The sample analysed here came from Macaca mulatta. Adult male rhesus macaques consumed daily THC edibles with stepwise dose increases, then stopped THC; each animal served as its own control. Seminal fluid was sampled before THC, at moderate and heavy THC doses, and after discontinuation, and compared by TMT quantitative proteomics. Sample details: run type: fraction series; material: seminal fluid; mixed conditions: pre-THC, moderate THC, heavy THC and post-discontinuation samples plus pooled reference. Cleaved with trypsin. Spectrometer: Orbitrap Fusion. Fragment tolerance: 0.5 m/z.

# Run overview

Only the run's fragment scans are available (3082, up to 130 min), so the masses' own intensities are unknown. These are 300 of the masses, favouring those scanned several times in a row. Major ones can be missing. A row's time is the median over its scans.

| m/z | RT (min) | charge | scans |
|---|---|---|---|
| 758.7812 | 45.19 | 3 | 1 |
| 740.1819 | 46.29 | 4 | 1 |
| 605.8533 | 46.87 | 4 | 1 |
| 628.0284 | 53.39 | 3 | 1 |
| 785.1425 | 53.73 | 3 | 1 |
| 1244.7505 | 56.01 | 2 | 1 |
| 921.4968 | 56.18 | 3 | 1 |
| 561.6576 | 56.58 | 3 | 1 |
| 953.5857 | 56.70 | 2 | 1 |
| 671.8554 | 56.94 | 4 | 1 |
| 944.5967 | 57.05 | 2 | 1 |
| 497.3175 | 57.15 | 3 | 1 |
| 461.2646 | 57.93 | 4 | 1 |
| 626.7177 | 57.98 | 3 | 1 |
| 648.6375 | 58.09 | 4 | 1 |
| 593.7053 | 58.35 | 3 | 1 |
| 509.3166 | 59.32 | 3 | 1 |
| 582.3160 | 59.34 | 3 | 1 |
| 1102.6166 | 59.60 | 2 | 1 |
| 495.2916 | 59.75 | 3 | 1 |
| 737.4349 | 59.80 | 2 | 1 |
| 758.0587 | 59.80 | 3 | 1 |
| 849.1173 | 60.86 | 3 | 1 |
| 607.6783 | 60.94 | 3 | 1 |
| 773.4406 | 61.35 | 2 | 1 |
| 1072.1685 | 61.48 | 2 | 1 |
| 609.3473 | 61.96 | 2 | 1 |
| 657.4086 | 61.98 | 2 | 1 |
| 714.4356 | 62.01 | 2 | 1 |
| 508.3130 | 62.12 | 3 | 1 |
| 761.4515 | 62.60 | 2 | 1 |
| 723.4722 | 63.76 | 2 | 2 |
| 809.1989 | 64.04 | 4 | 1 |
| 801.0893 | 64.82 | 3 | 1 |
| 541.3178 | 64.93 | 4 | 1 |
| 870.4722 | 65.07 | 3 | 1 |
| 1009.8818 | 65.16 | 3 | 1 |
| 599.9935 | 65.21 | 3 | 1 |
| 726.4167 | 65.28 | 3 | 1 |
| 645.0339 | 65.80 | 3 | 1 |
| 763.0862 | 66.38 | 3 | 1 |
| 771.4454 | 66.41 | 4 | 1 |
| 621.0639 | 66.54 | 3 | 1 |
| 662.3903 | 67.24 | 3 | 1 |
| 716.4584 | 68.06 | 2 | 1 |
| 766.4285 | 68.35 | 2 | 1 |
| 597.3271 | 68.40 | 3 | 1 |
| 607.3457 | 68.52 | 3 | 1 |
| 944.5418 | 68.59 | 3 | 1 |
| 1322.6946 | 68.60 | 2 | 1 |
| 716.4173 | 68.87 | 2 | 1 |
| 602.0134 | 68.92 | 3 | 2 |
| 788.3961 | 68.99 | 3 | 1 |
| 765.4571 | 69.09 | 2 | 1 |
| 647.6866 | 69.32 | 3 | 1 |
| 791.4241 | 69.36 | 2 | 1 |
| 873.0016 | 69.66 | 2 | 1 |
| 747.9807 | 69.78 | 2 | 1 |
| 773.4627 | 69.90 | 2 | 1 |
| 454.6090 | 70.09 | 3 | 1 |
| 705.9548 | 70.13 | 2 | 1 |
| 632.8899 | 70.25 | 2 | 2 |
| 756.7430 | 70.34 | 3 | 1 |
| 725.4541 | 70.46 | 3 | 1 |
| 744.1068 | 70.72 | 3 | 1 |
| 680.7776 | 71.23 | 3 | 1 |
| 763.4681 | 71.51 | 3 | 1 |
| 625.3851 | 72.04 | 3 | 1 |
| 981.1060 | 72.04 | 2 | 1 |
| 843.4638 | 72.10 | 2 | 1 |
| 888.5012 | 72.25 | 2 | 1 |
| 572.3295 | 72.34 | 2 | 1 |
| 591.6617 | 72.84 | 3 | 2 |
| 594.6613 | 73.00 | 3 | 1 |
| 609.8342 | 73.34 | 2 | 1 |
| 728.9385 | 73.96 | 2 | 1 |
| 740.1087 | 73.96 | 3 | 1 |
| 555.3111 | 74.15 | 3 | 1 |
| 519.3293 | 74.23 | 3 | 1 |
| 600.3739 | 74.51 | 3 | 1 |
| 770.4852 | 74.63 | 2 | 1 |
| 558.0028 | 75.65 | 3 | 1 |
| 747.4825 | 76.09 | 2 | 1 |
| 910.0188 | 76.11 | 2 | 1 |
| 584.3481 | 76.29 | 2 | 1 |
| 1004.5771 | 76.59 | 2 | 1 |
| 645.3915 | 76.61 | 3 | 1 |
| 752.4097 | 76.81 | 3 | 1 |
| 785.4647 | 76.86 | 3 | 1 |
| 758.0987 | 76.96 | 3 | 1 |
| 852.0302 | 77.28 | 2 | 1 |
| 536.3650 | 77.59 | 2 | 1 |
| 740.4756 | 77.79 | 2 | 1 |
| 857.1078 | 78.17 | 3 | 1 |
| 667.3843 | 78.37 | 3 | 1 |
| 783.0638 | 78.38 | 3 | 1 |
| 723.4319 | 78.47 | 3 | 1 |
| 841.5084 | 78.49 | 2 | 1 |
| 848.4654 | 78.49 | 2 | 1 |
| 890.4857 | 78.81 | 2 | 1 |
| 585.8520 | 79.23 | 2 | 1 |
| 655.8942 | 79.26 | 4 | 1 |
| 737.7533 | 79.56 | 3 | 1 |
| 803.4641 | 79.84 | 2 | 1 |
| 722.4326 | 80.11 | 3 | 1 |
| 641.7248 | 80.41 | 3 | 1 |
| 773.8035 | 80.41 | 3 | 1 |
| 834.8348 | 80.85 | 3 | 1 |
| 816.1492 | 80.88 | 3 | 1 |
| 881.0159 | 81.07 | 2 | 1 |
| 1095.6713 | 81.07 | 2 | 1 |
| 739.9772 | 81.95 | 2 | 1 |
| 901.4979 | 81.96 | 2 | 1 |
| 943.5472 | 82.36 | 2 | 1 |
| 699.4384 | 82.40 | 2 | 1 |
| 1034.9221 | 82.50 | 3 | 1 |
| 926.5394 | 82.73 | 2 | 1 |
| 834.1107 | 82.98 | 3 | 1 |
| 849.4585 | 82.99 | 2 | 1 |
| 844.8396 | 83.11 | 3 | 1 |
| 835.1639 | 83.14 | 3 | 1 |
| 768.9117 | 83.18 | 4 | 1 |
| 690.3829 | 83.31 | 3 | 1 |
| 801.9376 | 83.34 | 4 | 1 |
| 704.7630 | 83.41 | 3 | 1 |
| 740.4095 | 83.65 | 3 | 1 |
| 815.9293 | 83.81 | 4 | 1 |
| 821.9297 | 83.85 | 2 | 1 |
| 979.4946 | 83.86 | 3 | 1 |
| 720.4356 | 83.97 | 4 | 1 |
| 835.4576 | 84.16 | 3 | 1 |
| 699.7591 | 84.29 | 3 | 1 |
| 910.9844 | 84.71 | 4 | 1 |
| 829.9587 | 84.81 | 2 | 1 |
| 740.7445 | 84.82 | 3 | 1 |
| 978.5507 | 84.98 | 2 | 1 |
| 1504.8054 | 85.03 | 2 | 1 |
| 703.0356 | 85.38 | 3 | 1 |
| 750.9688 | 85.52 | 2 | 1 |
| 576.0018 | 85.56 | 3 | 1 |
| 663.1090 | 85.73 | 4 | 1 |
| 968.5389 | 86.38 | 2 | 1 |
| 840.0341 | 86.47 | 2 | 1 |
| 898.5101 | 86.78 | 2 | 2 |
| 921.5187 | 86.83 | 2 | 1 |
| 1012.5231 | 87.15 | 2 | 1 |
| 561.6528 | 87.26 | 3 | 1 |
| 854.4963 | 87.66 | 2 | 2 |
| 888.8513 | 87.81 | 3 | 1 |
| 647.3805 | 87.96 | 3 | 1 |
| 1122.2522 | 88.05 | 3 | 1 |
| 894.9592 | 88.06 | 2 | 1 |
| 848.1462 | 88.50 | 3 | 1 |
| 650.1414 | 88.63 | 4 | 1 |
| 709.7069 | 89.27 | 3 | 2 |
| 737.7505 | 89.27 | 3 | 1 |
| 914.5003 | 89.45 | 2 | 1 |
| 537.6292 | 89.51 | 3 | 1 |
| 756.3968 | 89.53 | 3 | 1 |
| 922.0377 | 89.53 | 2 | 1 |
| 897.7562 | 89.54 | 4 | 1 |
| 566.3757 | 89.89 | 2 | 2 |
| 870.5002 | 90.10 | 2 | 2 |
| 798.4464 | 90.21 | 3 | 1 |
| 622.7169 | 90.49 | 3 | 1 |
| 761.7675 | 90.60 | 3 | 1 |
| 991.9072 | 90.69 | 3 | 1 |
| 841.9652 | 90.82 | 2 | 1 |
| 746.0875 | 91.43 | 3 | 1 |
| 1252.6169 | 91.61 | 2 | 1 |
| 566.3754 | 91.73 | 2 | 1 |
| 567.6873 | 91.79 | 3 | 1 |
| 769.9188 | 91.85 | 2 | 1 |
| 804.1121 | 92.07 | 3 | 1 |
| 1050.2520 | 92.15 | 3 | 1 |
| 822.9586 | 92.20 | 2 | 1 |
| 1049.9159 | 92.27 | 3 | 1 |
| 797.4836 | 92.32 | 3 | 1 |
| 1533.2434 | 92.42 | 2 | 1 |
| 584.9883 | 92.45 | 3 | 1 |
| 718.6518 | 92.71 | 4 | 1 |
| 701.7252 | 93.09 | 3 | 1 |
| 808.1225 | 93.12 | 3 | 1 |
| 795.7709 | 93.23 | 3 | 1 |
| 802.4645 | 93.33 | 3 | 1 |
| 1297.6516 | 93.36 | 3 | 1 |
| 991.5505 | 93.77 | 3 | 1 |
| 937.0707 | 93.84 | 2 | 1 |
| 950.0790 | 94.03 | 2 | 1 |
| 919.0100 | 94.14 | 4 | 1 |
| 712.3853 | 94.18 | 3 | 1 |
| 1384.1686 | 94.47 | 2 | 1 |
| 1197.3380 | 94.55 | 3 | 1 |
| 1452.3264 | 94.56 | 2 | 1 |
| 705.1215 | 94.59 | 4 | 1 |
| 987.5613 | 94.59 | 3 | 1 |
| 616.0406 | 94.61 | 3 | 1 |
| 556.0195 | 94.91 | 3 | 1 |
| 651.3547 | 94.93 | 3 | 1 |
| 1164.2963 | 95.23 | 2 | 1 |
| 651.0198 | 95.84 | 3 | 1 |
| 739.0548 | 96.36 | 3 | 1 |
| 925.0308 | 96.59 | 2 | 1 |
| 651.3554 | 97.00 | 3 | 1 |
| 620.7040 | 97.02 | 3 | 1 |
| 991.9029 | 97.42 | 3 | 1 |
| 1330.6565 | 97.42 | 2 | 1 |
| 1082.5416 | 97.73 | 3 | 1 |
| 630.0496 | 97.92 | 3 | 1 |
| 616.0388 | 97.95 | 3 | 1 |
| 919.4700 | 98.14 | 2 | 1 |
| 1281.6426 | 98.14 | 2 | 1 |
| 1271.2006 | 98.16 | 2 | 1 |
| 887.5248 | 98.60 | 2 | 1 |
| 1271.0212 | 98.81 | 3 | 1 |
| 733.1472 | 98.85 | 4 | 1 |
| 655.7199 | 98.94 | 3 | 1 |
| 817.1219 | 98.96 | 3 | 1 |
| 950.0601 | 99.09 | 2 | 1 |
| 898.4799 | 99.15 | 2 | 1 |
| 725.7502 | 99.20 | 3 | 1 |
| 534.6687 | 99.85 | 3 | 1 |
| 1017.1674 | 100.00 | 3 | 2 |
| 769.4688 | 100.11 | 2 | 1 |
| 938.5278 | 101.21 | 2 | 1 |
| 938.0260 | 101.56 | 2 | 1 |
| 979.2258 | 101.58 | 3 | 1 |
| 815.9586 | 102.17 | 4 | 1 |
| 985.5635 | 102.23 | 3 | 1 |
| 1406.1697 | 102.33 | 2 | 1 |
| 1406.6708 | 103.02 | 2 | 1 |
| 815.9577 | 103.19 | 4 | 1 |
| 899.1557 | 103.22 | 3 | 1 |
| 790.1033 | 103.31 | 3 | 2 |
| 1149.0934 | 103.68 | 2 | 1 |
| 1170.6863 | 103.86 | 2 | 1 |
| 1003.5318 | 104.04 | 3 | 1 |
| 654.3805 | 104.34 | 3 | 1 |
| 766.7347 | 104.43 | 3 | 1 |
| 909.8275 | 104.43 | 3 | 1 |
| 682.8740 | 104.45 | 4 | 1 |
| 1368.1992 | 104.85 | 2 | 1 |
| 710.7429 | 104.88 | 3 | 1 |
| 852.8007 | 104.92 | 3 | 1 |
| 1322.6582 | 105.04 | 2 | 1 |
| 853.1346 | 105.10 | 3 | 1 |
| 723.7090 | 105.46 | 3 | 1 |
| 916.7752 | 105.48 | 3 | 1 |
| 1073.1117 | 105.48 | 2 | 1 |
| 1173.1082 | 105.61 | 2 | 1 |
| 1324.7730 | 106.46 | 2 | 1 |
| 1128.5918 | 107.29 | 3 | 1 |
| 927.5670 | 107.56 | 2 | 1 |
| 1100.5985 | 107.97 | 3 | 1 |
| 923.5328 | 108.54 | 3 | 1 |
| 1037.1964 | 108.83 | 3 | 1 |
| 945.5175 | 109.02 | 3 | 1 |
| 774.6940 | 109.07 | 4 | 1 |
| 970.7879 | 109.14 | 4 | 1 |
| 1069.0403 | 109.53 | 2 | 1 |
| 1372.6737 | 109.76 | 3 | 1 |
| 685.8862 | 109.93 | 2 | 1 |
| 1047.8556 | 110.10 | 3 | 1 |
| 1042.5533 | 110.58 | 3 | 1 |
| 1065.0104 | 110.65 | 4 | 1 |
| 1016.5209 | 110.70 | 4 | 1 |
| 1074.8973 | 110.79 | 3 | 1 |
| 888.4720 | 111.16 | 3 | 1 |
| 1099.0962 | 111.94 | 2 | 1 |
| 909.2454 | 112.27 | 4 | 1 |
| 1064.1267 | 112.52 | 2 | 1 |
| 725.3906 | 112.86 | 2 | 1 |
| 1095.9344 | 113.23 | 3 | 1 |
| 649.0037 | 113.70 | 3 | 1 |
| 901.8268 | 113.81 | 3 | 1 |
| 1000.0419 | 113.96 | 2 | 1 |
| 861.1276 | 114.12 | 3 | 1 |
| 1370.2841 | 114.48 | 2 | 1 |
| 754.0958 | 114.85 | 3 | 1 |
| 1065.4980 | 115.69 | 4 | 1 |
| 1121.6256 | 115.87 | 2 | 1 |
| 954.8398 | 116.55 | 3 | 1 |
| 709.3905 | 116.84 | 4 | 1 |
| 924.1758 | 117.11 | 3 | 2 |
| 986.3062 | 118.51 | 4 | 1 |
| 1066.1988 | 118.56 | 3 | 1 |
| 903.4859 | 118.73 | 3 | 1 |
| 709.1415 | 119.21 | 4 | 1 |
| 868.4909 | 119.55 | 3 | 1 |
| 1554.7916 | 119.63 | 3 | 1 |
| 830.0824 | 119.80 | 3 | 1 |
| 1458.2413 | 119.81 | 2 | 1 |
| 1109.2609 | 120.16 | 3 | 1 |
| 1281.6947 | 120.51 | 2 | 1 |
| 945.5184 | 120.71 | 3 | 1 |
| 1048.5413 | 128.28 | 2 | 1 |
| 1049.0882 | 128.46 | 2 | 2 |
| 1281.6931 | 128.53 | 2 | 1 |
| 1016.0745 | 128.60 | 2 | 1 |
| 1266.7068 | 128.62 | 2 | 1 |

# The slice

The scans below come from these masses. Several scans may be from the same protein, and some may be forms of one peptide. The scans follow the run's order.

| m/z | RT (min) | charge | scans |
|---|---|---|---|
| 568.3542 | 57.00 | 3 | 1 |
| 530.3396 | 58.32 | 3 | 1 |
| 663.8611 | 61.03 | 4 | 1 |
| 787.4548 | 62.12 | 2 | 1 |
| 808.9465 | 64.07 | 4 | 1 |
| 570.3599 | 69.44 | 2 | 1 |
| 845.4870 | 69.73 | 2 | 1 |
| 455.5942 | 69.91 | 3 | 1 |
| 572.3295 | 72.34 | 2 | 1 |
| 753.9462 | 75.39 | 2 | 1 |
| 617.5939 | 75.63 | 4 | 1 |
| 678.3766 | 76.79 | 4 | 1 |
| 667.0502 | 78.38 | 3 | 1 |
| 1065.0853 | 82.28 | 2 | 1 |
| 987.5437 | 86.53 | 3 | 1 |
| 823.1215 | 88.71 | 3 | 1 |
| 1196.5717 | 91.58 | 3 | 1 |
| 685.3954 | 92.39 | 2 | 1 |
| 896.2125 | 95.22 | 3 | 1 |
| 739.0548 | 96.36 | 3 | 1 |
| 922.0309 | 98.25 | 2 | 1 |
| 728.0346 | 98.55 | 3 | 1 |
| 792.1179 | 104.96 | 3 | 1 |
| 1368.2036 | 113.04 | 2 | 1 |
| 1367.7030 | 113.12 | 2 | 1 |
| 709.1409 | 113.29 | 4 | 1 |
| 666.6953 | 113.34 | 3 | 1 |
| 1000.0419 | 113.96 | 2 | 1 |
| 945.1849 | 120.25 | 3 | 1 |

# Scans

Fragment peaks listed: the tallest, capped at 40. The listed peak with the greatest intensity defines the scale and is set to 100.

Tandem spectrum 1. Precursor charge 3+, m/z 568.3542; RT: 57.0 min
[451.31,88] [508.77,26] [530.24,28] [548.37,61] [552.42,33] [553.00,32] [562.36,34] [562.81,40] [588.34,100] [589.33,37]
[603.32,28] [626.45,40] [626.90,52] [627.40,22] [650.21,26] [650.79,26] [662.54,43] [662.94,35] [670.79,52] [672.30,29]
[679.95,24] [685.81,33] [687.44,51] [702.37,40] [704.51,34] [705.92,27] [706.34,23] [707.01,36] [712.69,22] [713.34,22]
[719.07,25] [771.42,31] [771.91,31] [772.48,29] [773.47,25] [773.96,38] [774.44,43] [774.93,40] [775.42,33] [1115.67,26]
Best match: [TMTpro]-NLAVSQVVHK[TMTpro] (confidence 99%)
Source protein: Serpin family A member 3 (SERPINA3, F6SL92)
Peak annotations:
451.31: y1
508.77: b7^2+
562.36: precursor-H2O^3+
588.34: y2
589.33: y2 M+1
603.32: b3
626.90: b9^2+
687.44: y3
702.37: b4
1115.67: b8

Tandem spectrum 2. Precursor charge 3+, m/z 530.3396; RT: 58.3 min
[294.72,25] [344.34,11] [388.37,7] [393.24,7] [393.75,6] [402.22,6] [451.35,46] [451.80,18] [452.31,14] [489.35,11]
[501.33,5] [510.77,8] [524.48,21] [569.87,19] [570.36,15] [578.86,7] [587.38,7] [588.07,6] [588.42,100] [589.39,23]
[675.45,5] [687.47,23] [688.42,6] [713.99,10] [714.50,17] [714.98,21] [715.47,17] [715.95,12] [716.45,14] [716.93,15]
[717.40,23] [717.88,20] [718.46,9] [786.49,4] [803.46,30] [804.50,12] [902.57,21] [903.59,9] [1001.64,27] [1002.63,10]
Against scan 1, this peptide measures about 114.04 Da lighter. Recurring here: scan 1's y1 and y3. Moved by the same mass, divided by the ion's charge: that scan's b3 to 489.35 (b2 here), b7^2+ to 451.80 (b6^2+ here), b9^2+ to 569.87 (b8^2+ here).
Best match: [TMTpro]-LAVSQVVHK[TMTpro] (confidence 99%)
Source protein: Serpin family A member 3 (SERPINA3, F6SL92)
Peak annotations:
294.72: y2^2+ or b3^2+
344.34: y3^2+
393.24: b5-H2O^2+
402.22: b5^2+
451.35: y1
451.80: b6^2+
489.35: b2
524.48: precursor-H2O^3+
569.87: b8^2+
588.42: y2 or b3
675.45: b4
687.47: y3
688.42: y3 M+1
786.49: y4
803.46: b5
804.50: b5 M+1
902.57: b6
903.59: b6 M+1
1001.64: y6 or b7

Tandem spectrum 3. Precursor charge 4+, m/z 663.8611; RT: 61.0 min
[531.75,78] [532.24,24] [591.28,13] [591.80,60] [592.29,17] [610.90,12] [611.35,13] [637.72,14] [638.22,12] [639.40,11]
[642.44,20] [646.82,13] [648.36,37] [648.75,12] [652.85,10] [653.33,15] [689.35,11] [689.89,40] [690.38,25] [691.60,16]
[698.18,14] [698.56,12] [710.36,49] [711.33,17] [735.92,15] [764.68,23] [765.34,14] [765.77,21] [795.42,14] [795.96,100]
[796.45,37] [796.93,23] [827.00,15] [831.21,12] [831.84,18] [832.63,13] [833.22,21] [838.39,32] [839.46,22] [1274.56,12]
Best match: [TMTpro]-SATWK[TMTpro]PVPDSHQGPAFYR (confidence 90%)
Source protein: Beta-galactosidase (GLB1L3, I0FGL5)
Peak annotations:
531.75: y9^2+
591.80: b5^2+
637.72: y11^2+
648.36: b12^3+
653.33: y5
689.89: b7^2+
710.36: y6
711.33: y6 M+1
735.92: y13^2+
795.96: b9^2+
827.00: b17^3+
838.39: y7
1274.56: y11

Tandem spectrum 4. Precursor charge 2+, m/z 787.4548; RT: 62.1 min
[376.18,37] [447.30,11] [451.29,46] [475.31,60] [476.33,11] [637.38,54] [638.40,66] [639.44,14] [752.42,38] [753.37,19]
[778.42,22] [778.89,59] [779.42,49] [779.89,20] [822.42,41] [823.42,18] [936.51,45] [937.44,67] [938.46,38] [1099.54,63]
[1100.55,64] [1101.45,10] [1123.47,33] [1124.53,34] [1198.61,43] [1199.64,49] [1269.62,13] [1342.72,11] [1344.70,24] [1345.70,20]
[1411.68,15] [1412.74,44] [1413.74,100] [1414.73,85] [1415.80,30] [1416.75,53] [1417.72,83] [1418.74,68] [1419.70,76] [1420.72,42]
Best match: [TMTpro]-AVYNGQWK[TMTpro] (confidence 99%)
Source protein: Epididymal sperm-binding protein 1 (ELSPBP1, D1YSI4)
Peak annotations:
376.18: b1
447.30: a2
451.29: y1
475.31: b2
476.33: b2 M+1
637.38: y2
638.40: b3
639.44: b3 M+1
752.42: b4
753.37: b4 M+1
778.42: precursor-H2O^2+
779.42: precursor-NH3^2+
822.42: y4
823.42: y4 M+1
936.51: y5
937.44: b6
938.46: b6 M+1
1099.54: y6
1123.47: b7
1198.61: y7

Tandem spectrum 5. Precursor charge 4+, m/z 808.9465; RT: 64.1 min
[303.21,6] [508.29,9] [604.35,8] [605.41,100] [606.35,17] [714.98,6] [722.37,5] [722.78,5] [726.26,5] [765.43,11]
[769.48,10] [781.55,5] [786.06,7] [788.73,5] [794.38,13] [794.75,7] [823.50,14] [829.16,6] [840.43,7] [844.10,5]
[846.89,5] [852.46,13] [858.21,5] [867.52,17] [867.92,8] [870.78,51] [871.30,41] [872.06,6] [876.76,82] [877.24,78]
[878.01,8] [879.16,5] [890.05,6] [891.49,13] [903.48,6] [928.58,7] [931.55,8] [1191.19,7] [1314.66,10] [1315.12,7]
Best match: [TMTpro]-HPLK[TMTpro]PDIQPFPQSASESC[Carbamidomethyl]PGK[TMTpro] (confidence 90%)
Source protein: Histidine-rich glycoprotein (HRG, F6ZZL9)
Peak annotations:
303.21: y3^2+
508.29: y2
605.41: y3
606.35: y3 M+1
726.26: y11^2+
765.43: y4
769.48: b8^2+
823.50: b17^3+
852.46: y5
876.76: b18^3+
891.49: b10^2+
1191.19: b16^2+
1314.66: b18^2+

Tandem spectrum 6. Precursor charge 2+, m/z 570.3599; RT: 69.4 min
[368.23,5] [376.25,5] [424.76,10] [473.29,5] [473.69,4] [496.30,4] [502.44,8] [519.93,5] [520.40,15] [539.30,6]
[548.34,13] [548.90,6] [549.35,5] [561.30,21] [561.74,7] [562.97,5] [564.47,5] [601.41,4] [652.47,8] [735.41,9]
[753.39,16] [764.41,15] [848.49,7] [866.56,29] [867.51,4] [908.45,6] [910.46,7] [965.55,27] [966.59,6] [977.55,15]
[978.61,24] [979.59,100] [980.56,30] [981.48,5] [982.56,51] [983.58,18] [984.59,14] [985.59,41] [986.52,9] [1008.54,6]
Best match: [TMTpro]-AYLTLVR (confidence 99%)
Source protein: Annexin (ANXA13, A0A5F7ZE55)
Peak annotations:
376.25: b1
539.30: b2
561.30: precursor-H2O^2+
601.41: y5
652.47: b3
735.41: b4-H2O
753.39: b4
764.41: y6
848.49: b5-H2O
866.56: b5
867.51: b5 M+1
965.55: b6
966.59: b6 M+1

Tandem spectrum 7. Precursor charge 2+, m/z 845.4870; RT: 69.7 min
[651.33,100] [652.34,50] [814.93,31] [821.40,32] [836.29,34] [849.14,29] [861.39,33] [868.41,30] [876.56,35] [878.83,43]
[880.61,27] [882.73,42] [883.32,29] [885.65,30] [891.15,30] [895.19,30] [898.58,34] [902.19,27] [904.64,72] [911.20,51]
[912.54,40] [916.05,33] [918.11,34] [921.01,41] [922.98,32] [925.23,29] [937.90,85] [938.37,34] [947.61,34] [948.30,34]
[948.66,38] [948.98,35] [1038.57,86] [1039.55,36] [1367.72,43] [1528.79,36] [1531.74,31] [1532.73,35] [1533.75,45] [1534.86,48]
Best match: [TMTpro]-WK[TMTpro]DSLEFR via the M+1 peak (confidence 30%)
Source protein: Serpin family A member 3 (SERPINA3, F6SL92), if the peptide is right
Peak annotations:
651.33: y5
652.34: y5 M+1
836.29: precursor-H2O^2+
1038.57: b3
1039.55: b3 M+1
1367.72: b6

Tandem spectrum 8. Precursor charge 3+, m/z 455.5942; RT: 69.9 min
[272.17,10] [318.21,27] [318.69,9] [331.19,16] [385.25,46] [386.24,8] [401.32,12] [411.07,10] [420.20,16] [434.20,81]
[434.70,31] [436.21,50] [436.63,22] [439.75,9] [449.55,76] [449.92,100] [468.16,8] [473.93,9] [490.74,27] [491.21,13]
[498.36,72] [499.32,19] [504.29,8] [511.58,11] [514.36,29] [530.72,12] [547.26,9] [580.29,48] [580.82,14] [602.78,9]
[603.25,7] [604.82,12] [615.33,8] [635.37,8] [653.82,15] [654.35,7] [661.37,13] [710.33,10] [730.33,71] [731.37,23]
Best match: [TMTpro]-YFDHLIPR (confidence 99%)
Source protein: Beta-galactosidase (GLB1L3, I0FGL5)
Peak annotations:
272.17: y2
318.21: y5^2+
385.25: y3
386.24: y3 M+1
434.20: b4^2+
468.16: b1
490.74: b5^2+
498.36: y4
499.32: y4 M+1
547.26: b6^2+
615.33: b2
635.37: y5
730.33: b3
731.37: b3 M+1

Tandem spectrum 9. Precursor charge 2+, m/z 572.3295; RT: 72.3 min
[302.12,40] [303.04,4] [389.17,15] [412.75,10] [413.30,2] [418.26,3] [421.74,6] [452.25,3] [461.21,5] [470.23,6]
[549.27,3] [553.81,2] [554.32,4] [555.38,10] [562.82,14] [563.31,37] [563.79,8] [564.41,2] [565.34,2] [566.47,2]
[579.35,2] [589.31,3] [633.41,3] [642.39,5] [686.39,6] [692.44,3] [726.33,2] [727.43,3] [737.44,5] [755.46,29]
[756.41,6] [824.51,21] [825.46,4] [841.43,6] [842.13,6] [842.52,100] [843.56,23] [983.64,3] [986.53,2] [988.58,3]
Best match: [TMTpro]-IHSLSPW (confidence 99%)
Source protein: Epididymal sperm-binding protein 1 (ELSPBP1, D1YSI4)
Peak annotations:
302.12: y2
389.17: y3
412.75: b5-H2O^2+
418.26: b1
555.38: b2
563.31: precursor-H2O^2+
589.31: y5
642.39: b3
726.33: y6
727.43: a4
737.44: b4-H2O
755.46: b4
756.41: b4 M+1
824.51: b5-H2O
825.46: b5-H2O M+1
842.52: b5
843.56: b5 M+1

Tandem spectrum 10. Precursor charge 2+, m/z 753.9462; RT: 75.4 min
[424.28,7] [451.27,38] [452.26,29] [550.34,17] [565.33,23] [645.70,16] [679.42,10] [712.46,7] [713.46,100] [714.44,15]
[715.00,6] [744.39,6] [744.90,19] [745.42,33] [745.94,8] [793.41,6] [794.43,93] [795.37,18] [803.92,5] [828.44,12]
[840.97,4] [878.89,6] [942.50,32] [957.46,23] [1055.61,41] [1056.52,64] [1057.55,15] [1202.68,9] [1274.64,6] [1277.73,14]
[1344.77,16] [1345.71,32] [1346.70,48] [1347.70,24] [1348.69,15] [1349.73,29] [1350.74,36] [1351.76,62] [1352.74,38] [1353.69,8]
Best match: [TMTpro]-FINDYVK[TMTpro] (confidence 99%)
Source protein: Serpin family A member 3 (SERPINA3, F6SL92)
Peak annotations:
424.28: a1
451.27: y1
452.26: b1
550.34: y2
565.33: b2
679.42: b3
713.46: y3
714.44: y3 M+1
744.90: precursor-H2O^2+
794.43: b4
795.37: b4 M+1
828.44: y4
942.50: y5
957.46: b5
1055.61: y6
1056.52: b6
1057.55: b6 M+1

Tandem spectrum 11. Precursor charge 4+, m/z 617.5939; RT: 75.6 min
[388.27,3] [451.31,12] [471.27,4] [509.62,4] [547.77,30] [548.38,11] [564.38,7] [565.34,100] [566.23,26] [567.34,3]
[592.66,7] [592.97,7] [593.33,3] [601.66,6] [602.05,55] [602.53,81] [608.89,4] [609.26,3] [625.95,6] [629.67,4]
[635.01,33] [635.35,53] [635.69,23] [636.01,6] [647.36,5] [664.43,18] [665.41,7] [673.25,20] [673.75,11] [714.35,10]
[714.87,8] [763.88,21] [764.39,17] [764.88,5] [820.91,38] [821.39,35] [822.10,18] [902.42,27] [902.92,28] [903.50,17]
Best match: [TMTpro]-PSFHPLSDELVNYVNK[TMTpro] (confidence 99%)
Source protein: Cathepsin B (CTSB, A0A5F7ZQG5)
Peak annotations:
451.31: y1
548.38: y2-NH3
565.34: y2
566.23: y2 M+1
593.33: b8^2+
647.36: y3-NH3
664.43: y3
665.41: y3 M+1
714.35: b10^2+
763.88: b11^2+
820.91: b12^2+
902.92: b13^2+

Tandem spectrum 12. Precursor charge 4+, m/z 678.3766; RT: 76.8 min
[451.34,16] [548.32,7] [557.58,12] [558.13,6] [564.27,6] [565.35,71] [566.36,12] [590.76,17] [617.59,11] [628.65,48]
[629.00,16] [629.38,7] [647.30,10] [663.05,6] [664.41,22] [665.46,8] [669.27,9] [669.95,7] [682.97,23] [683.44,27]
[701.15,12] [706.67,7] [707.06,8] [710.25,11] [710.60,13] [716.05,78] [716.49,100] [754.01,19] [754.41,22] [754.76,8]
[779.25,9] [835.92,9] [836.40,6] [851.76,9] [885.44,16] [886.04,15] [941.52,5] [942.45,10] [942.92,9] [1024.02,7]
Compared with scan 11, the neutral mass is about 243.13 Da heavier. The peaks in common include scan 11's y1, y2 and y3. Moved by the same mass, divided by the ion's charge: scan 11's b10^2+ to 835.92 (b12^2+ here), b11^2+ to 885.44 (b13^2+ here), b12^2+ to 942.45 (b14^2+ here), b13^2+ to 1024.02 (b15^2+ here).
Best match: [TMTpro]-SRPSFHPLSDELVNYVNK[TMTpro] (confidence 99%)
Source protein: Cathepsin B (CTSB, A0A5F7ZQG5)
Peak annotations:
451.34: y1
557.58: b7^2+ or b12^3+
565.35: y2
566.36: y2 M+1
590.76: b13^3+
628.65: b14^3+
647.30: y3-NH3
664.41: y3
665.46: y3 M+1
716.49: b16^3+
779.25: b11^2+
835.92: b12^2+
885.44: b13^2+
941.52: y5
942.45: b14^2+
1024.02: b15^2+

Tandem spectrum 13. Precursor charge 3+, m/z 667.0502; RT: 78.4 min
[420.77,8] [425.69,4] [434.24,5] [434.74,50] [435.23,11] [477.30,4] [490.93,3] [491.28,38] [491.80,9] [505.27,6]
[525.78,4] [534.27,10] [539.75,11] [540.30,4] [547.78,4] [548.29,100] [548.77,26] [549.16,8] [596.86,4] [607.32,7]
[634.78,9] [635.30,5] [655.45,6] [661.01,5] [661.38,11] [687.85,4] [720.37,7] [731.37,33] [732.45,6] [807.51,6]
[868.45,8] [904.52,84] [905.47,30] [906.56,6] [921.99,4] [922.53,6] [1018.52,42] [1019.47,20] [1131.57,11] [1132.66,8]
Best match: [TMTpro]-LSPEHLNPSIYVGLR (confidence 99%)
Source protein: Transcobalamin-2 (TCN2, F7G1U8)
Peak annotations:
434.74: b5^2+
477.30: a2
491.28: b6^2+
505.27: b2
539.75: b7-NH3^2+ or b7-H2O^2+
548.29: b7^2+
596.86: b8^2+
607.32: y5
634.78: y11^2+
661.38: precursor-H2O^3+
687.85: b10-H2O^2+
720.37: y6
731.37: b4
732.45: b4 M+1
807.51: y7
868.45: b5
904.52: y8
905.47: y8 M+1
1018.52: y9
1019.47: y9 M+1
1131.57: y10
1132.66: y10 M+1

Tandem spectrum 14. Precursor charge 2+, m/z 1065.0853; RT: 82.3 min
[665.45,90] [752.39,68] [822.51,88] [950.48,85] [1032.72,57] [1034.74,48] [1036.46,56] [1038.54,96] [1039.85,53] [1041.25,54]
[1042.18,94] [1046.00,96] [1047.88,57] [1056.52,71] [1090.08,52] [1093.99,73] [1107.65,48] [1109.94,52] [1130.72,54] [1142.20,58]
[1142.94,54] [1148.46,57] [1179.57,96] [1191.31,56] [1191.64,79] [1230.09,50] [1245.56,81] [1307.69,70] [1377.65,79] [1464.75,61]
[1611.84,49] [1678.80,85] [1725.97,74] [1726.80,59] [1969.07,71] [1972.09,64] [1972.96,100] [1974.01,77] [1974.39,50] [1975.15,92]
Best match: [TMTpro]-VNFSWQIQNEQK[TMTpro] (confidence 99%)
Source protein: Beta-galactosidase (GLB1L3, I0FGL5)
Peak annotations:
665.45: b3
752.39: b4
822.51: y4
950.48: y5
1179.57: b7
1191.64: y7
1307.69: b8
1377.65: y8
1464.75: y9
1611.84: y10
1678.80: b11
1725.97: y11
1726.80: y11 M+1

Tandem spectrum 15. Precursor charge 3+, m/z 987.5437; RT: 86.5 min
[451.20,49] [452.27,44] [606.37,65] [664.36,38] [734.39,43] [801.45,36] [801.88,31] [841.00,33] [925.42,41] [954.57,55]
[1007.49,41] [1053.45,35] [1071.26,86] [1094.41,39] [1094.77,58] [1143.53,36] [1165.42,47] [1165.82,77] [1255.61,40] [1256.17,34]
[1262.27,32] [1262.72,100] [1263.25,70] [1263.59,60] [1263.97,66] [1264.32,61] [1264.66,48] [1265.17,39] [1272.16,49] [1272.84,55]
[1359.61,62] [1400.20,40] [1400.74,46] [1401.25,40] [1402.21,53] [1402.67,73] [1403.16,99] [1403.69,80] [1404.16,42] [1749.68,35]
Best match: [TMTpro]-LYGSEAFATDFQDSAVAK[TMTpro]K[TMTpro] (confidence 99%)
Source protein: Serpin family A member 3 (SERPINA3, F6SL92)
Peak annotations:
451.20: y1
801.45: y9^2+
925.42: b6
954.57: y3 or b15^2+
1053.45: y4
1143.53: b8
1255.61: b18^2+
1272.16: y18^2+
1359.61: b10
1749.68: b13

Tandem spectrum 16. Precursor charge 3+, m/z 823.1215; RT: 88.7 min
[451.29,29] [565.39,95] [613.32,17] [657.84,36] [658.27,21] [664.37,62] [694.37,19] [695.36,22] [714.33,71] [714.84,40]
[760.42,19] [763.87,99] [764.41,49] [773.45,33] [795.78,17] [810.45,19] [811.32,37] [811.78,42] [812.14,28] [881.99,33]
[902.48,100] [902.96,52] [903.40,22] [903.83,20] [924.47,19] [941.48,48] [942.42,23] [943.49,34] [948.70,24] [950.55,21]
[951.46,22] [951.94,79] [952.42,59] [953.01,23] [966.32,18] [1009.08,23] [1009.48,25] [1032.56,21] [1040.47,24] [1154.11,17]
The same neutral mass as scan 11, in a different charge state, but 13 min later. Recurring here: scan 11's b10^2+, b11^2+, b13^2+, y1, y2 and y3.
Best match: [TMTpro]-PSFHPLSDELVNYVNK[TMTpro] (confidence 90%)
Source protein: Cathepsin B (CTSB, A0A5F7ZQG5)
Peak annotations:
451.29: y1
565.39: y2
657.84: b9^2+
664.37: y3
714.33: b10^2+
763.87: b11^2+
773.45: b4
810.45: y4-NH3
902.48: b13^2+
924.47: y5-NH3
941.48: y5
942.42: y5 M+1
951.94: b14^2+
1009.48: b15^2+
1040.47: y6

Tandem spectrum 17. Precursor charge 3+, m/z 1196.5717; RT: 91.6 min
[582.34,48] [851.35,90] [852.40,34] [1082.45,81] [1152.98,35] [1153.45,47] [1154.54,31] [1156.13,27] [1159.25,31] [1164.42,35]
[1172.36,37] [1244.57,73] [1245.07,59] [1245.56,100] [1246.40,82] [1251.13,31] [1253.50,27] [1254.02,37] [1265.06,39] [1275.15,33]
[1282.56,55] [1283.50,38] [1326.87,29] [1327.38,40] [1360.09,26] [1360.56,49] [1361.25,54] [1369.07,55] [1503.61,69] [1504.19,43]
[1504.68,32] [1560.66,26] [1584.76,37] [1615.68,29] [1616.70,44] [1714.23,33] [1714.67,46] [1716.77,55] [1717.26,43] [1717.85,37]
Best match: unidentified

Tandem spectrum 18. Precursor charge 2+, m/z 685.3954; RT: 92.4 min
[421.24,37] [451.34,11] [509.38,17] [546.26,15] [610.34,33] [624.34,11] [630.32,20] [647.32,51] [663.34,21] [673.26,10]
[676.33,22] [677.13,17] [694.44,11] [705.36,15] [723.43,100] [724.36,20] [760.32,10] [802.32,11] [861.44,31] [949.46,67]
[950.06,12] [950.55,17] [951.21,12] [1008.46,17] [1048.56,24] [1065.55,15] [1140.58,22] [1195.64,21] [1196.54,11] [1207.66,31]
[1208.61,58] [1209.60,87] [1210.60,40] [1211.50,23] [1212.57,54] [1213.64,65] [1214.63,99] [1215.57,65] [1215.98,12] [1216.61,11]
Best match: [TMTpro]-GFTIPEVFR (confidence 99%)
Source protein: Chloride intracellular channel protein (CLIC1, H9EMZ8)
Peak annotations:
421.24: y3
509.38: b2
610.34: b3
630.32: y5-NH3
647.32: y5
676.33: precursor-H2O^2+
705.36: b4-H2O
723.43: b4
724.36: b4 M+1
760.32: y6
861.44: y7
949.46: b6
1008.46: y8
1048.56: b7
1195.64: b8
1196.54: b8 M+1

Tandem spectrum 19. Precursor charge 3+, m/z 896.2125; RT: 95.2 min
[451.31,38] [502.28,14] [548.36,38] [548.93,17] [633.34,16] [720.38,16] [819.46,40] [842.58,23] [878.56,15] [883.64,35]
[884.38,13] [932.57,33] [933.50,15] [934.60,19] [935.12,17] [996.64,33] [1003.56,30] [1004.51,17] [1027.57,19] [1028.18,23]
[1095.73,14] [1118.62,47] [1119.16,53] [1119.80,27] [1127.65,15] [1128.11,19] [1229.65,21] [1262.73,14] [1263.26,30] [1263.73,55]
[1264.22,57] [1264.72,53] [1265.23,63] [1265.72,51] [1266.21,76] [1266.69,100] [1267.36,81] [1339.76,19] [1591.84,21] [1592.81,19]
Best match: [TMTpro]-QSISVLAGSTVEDVLK[TMTpro]K[TMTpro] (confidence 99%)
Source protein: Transcobalamin-2 (TCN2, F7G1U8)
Peak annotations:
451.31: y1
502.28: b2-H2O
548.36: y4^2+
633.34: b3
720.38: b4
819.46: b5
842.58: y10^2+
883.64: y2
932.57: b6
933.50: b6 M+1
934.60: y12^2+
996.64: y3
1003.56: b7
1004.51: b7 M+1
1027.57: y14^2+
1095.73: y4
1118.62: b16^2+
1128.11: y16^2+
1339.76: y6
1591.84: b13
1592.81: b13 M+1

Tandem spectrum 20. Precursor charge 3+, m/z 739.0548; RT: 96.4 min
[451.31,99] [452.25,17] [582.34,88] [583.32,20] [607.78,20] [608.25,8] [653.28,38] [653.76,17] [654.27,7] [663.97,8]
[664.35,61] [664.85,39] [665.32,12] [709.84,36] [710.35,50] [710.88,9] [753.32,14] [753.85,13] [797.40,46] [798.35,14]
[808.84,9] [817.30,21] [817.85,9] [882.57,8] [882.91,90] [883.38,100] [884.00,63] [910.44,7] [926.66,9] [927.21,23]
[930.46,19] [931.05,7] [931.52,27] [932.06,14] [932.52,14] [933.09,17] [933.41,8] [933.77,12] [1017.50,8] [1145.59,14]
Best match: [TMTpro]-FSYDLSQC[Carbamidomethyl]ISQMK[TMTpro] (confidence 99%)
Source protein: Golgi membrane protein 1 (GOLM1, F7FX41)
Peak annotations:
451.31: y1
582.34: y2
583.32: y2 M+1
653.28: b8^2+
709.84: b9^2+
710.35: y3
753.32: b10^2+
797.40: y4
798.35: y4 M+1
817.85: b11^2+
882.57: y12^2+
883.38: b12^2+
910.44: y5
930.46: b5
1017.50: b6
1145.59: b7

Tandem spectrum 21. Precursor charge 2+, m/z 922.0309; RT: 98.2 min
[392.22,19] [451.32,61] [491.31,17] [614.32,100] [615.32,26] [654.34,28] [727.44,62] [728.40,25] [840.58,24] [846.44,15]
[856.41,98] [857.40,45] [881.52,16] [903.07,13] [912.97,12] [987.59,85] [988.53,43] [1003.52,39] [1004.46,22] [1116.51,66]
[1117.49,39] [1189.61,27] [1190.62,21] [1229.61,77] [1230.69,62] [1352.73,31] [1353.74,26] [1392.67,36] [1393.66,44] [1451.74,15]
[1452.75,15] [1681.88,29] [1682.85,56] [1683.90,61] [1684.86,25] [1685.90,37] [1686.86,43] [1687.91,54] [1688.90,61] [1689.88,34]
Best match: [TMTpro]-SVYSDFLLYK[TMTpro] (confidence 99%)
Source protein: Cathepsin B (CTSB, A0A5F7ZQG5)
Peak annotations:
392.22: b1
451.32: y1
491.31: b2
614.32: y2
615.32: y2 M+1
654.34: b3
727.44: y3
728.40: y3 M+1
840.58: y4
856.41: b5
857.40: b5 M+1
912.97: precursor-H2O^2+
987.59: y5
988.53: y5 M+1
1003.52: b6
1004.46: b6 M+1
1116.51: b7
1117.49: b7 M+1
1189.61: y7
1190.62: y7 M+1
1229.61: b8
1230.69: b8 M+1
1352.73: y8
1353.74: y8 M+1
1392.67: b9
1451.74: y9
1452.75: y9 M+1

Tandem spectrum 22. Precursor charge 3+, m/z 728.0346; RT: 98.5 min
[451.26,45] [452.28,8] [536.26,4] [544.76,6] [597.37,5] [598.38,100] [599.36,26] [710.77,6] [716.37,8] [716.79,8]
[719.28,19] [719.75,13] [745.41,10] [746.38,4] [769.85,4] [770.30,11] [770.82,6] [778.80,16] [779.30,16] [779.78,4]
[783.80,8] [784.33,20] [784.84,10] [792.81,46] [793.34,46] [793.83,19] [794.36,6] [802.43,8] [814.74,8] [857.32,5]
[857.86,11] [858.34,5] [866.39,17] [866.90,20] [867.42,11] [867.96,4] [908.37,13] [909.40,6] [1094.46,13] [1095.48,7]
Best match: [TMTpro]-SWNTDWGDNGFFK[TMTpro] (confidence 99%)
Source protein: Cathepsin B (CTSB, A0A5F7ZQG5)
Peak annotations:
451.26: y1
452.28: y1 M+1
544.76: y7^2+
598.38: y2
599.36: y2 M+1
719.28: b10^2+
745.41: y3
746.38: y3 M+1
783.80: b11-H2O^2+
792.81: b11^2+
793.34: b4
802.43: y4
857.32: b12-H2O^2+
866.39: b12^2+
908.37: b5
909.40: b5 M+1
1094.46: b6
1095.48: b6 M+1

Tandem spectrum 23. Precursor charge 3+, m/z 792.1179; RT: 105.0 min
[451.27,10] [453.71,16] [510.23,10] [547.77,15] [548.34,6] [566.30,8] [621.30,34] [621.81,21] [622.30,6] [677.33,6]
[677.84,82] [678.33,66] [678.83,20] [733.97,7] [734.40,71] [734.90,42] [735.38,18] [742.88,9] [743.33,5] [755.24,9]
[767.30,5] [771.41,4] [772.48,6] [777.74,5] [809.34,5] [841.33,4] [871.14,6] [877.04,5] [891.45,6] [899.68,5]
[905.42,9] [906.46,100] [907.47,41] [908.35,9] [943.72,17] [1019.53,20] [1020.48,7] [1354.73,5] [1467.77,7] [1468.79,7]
Best match: [TMTpro]-YIGNASALFILPDQDK[TMTpro] via the M+1 peak (confidence 90%)
Source protein: Serpin family A member 3 (SERPINA3, F6SL92)
Peak annotations:
451.27: y1
453.71: y5^2+
510.23: y6^2+
547.77: b8^2+
548.34: y2-H2O
566.30: y2
621.30: b9^2+
677.33: y3-NH3
677.84: b10^2+
734.90: b11^2+
809.34: y4
906.46: y5
907.47: y5 M+1
1019.53: y6
1020.48: y6 M+1
1354.73: b10
1467.77: b11
1468.79: b11 M+1

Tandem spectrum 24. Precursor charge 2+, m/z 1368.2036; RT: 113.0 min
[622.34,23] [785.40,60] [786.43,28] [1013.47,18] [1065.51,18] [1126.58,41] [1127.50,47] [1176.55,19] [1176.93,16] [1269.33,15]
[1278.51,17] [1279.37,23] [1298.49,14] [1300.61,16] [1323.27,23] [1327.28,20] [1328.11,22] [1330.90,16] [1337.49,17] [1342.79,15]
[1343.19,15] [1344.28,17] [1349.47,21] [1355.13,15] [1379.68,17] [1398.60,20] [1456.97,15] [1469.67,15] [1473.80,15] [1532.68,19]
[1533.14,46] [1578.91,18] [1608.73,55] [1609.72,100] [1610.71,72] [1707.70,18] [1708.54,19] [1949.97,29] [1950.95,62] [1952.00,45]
Best match: [TMTpro]-GFIYPMLPGGPGGPGSEDVAVWAR via the M+1 peak (confidence 90%)
Source protein: Multiple epidermal growth factor-like domains protein 8 (MEGF8, A0A1D5Q5S1)
Peak annotations:
622.34: b3
785.40: b4
786.43: b4 M+1
1013.47: b6
1126.58: b7
1300.61: y13
1379.68: y14-H2O
1473.80: b12-H2O
1608.73: y17
1949.97: y20

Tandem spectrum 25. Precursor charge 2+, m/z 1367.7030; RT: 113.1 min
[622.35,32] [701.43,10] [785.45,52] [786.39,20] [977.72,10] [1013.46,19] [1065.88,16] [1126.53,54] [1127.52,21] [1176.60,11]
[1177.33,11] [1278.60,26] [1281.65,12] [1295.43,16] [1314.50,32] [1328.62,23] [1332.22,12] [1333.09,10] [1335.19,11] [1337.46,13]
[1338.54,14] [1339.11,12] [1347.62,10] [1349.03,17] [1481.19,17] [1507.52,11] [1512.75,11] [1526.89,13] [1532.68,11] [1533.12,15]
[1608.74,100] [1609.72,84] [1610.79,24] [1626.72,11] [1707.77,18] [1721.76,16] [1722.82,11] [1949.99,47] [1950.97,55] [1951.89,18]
Best match: [TMTpro]-GFIYPMLPGGPGGPGSEDVAVWAR (confidence 90%)
Source protein: Multiple epidermal growth factor-like domains protein 8 (MEGF8, A0A1D5Q5S1)
Peak annotations:
622.35: b3
701.43: y6
785.45: b4
786.39: b4 M+1
1013.46: b6
1126.53: b7
1127.52: b7 M+1
1608.74: y17
1609.72: y17 M+1
1721.76: y18
1722.82: y18 M+1
1949.99: y20
1950.97: y20 M+1

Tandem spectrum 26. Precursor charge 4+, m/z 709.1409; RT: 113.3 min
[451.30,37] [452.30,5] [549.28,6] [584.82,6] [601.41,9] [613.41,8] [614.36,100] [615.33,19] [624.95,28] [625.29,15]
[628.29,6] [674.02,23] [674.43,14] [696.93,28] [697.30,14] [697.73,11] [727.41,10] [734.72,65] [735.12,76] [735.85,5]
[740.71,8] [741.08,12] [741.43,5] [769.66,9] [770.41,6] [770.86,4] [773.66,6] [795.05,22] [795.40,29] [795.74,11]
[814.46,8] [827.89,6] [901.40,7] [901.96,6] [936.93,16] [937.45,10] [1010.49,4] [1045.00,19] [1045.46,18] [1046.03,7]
Best match: [TMTpro]-GTHVDLGLASANVDFAFSLYK[TMTpro] (confidence 99%)
Source protein: Serpin family A member 3 (SERPINA3, F6SL92)
Peak annotations:
451.30: y1
452.30: y1 M+1
549.28: b8^2+
584.82: b9^2+
614.36: y2
615.33: y2 M+1
628.29: b10^2+
727.41: y3
770.41: b13^2+
827.89: b14^2+
901.40: b15^2+
936.93: b16^2+
1045.00: b18-H2O^2+

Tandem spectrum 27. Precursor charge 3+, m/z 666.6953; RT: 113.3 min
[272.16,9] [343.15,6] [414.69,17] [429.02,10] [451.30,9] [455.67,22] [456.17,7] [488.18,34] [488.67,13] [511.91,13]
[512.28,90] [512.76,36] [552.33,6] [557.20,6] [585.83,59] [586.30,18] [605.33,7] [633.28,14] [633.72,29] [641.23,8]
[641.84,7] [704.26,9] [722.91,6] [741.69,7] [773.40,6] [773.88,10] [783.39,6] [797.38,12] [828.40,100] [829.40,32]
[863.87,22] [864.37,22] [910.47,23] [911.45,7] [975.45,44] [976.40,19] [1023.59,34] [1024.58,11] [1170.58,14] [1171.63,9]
Best match: [TMTpro]-TYIDLIFPDC[Carbamidomethyl]LAPR (confidence 99%)
Source protein: Transcobalamin-2 (TCN2, F7G1U8)
Peak annotations:
272.16: y2
343.15: y3
414.69: y7^2+
456.17: y4
488.18: y8^2+
512.28: b6^2+
585.83: b7^2+
797.38: b4
828.40: y7 or b11^2+
864.37: b12^2+
910.47: b5
911.45: b5 M+1
975.45: y8
976.40: y8 M+1
1023.59: b6
1024.58: b6 M+1
1170.58: b7
1171.63: b7 M+1

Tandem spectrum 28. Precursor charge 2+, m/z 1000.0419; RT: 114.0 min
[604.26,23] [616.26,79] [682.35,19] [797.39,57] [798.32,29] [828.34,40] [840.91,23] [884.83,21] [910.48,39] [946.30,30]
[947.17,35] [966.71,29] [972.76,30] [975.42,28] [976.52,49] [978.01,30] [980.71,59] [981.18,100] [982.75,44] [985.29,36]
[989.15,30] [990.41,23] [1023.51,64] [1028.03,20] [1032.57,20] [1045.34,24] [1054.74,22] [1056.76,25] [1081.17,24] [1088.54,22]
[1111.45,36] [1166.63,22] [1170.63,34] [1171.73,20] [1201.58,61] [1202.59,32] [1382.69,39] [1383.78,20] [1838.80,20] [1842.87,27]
Best match: [TMTpro]-TYIDLIFPDC[Carbamidomethyl]LAPR via the M+1 peak (confidence 90%)
Source protein: Transcobalamin-2 (TCN2, F7G1U8)
Peak annotations:
616.26: y5
682.35: b3
797.39: b4
798.32: b4 M+1
828.34: y7
910.48: b5
975.42: y8
990.41: precursor-H2O^2+
1023.51: b6
1088.54: y9
1170.63: b7
1171.73: b7 M+1
1201.58: y10
1202.59: y10 M+1
1382.69: b9
1383.78: b9 M+1

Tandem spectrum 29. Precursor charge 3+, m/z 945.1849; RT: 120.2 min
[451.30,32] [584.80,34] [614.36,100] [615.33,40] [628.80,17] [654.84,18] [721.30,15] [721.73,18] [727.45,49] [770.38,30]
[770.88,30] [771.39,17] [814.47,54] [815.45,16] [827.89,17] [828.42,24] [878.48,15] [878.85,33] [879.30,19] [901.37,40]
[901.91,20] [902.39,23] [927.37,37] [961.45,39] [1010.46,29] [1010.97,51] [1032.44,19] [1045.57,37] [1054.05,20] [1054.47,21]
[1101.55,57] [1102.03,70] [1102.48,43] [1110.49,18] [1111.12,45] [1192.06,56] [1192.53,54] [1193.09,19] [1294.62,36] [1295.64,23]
Same neutral mass as scan 26, at another charge, but 7 min later. Recurring here: that scan's b9^2+, b13^2+, b15^2+, y1, y2 and y3.
Best match: [TMTpro]-GTHVDLGLASANVDFAFSLYK[TMTpro] (confidence 99%)
Source protein: Serpin family A member 3 (SERPINA3, F6SL92)
Peak annotations:
451.30: y1
584.80: b9^2+
614.36: y2
615.33: y2 M+1
628.80: b10^2+
654.84: b11-H2O^2+
721.30: b12^2+
727.45: y3
770.88: b13^2+
814.47: y4
815.45: y4 M+1
828.42: b14^2+
901.37: b15^2+
927.37: b6
961.45: y5
1010.46: b17^2+ or y16^2+
1032.44: y6
1054.47: b18^2+
1101.55: b19-H2O^2+
1110.49: b19^2+
1192.06: b20^2+
1294.62: y8
1295.64: y8 M+1

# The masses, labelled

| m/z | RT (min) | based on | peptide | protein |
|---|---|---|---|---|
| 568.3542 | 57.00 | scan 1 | [TMTpro]-NLAVSQVVHK[TMTpro] | SERPINA3 |
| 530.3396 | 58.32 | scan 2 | [TMTpro]-LAVSQVVHK[TMTpro] | SERPINA3 |
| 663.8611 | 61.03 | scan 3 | [TMTpro]-SATWK[TMTpro]PVPDSHQGPAFYR | GLB1L3 |
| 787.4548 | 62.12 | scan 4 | [TMTpro]-AVYNGQWK[TMTpro] | ELSPBP1 |
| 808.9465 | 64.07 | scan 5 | [TMTpro]-HPLK[TMTpro]PDIQPFPQSASESC[Carbamidomethyl]PGK[TMTpro] | HRG |
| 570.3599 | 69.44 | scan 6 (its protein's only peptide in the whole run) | [TMTpro]-AYLTLVR | ANXA13 (rests on one peptide) |
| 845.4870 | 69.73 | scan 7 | [TMTpro]-WK[TMTpro]DSLEFR via the M+1 peak (only a guess) | SERPINA3, if the peptide is right |
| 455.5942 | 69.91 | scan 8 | [TMTpro]-YFDHLIPR | GLB1L3 |
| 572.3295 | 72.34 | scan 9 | [TMTpro]-IHSLSPW | ELSPBP1 |
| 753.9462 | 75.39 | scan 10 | [TMTpro]-FINDYVK[TMTpro] | SERPINA3 |
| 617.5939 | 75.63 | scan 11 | [TMTpro]-PSFHPLSDELVNYVNK[TMTpro] | CTSB |
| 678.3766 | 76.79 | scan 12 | [TMTpro]-SRPSFHPLSDELVNYVNK[TMTpro] | CTSB |
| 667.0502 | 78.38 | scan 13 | [TMTpro]-LSPEHLNPSIYVGLR | TCN2 |
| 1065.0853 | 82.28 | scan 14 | [TMTpro]-VNFSWQIQNEQK[TMTpro] | GLB1L3 |
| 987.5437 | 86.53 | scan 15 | [TMTpro]-LYGSEAFATDFQDSAVAK[TMTpro]K[TMTpro] | SERPINA3 |
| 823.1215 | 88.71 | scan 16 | [TMTpro]-PSFHPLSDELVNYVNK[TMTpro] | CTSB |
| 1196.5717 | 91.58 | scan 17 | unassigned | - |
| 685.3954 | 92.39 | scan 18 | [TMTpro]-GFTIPEVFR | CLIC1 |
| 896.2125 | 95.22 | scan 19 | [TMTpro]-QSISVLAGSTVEDVLK[TMTpro]K[TMTpro] | TCN2 |
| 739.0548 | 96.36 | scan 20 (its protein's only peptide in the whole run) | [TMTpro]-FSYDLSQC[Carbamidomethyl]ISQMK[TMTpro] | GOLM1 (rests on one peptide) |
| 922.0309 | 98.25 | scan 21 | [TMTpro]-SVYSDFLLYK[TMTpro] | CTSB |
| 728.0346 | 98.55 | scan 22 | [TMTpro]-SWNTDWGDNGFFK[TMTpro] | CTSB |
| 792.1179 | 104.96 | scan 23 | [TMTpro]-YIGNASALFILPDQDK[TMTpro] via the M+1 peak | SERPINA3 |
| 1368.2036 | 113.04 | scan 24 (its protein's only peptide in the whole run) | [TMTpro]-GFIYPMLPGGPGGPGSEDVAVWAR via the M+1 peak | MEGF8 (rests on one peptide) |
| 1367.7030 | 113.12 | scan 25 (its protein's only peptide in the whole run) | [TMTpro]-GFIYPMLPGGPGGPGSEDVAVWAR | MEGF8 (rests on one peptide) |
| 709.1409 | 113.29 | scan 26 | [TMTpro]-GTHVDLGLASANVDFAFSLYK[TMTpro] | SERPINA3 |
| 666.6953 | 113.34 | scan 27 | [TMTpro]-TYIDLIFPDC[Carbamidomethyl]LAPR | TCN2 |
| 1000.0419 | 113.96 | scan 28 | [TMTpro]-TYIDLIFPDC[Carbamidomethyl]LAPR via the M+1 peak | TCN2 |
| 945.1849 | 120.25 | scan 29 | [TMTpro]-GTHVDLGLASANVDFAFSLYK[TMTpro] | SERPINA3 |

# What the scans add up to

- Scans 1, 2, 10, 15, 23, 26 and 29: 6 peptides of Serpin family A member 3 (SERPINA3, F6SL92). These scans cover residues 42-62, 160-185, 268-283 and 351-360 of its 423 residues. Scan 7 may belong here too.
- Scans 3, 8 and 14: 3 peptides of Beta-galactosidase (GLB1L3, I0FGL5). These scans cover residues 200-207, 515-526 and 559-576 of its 653 residues.
- Scans 4 and 9: 2 peptides of Epididymal sperm-binding protein 1 (ELSPBP1, D1YSI4). These scans cover residues 46-52 and 57-64 of its 223 residues.
- Scans 11, 12, 16, 21 and 22: 4 peptides of Cathepsin B (CTSB, A0A5F7ZQG5). These scans cover residues 19-36, 254-263 and 299-311 of its 453 residues.
- Scans 13, 19, 27 and 28: 3 peptides of Transcobalamin-2 (TCN2, F7G1U8). These scans cover residues 45-59, 300-313 and 345-361 of its 427 residues.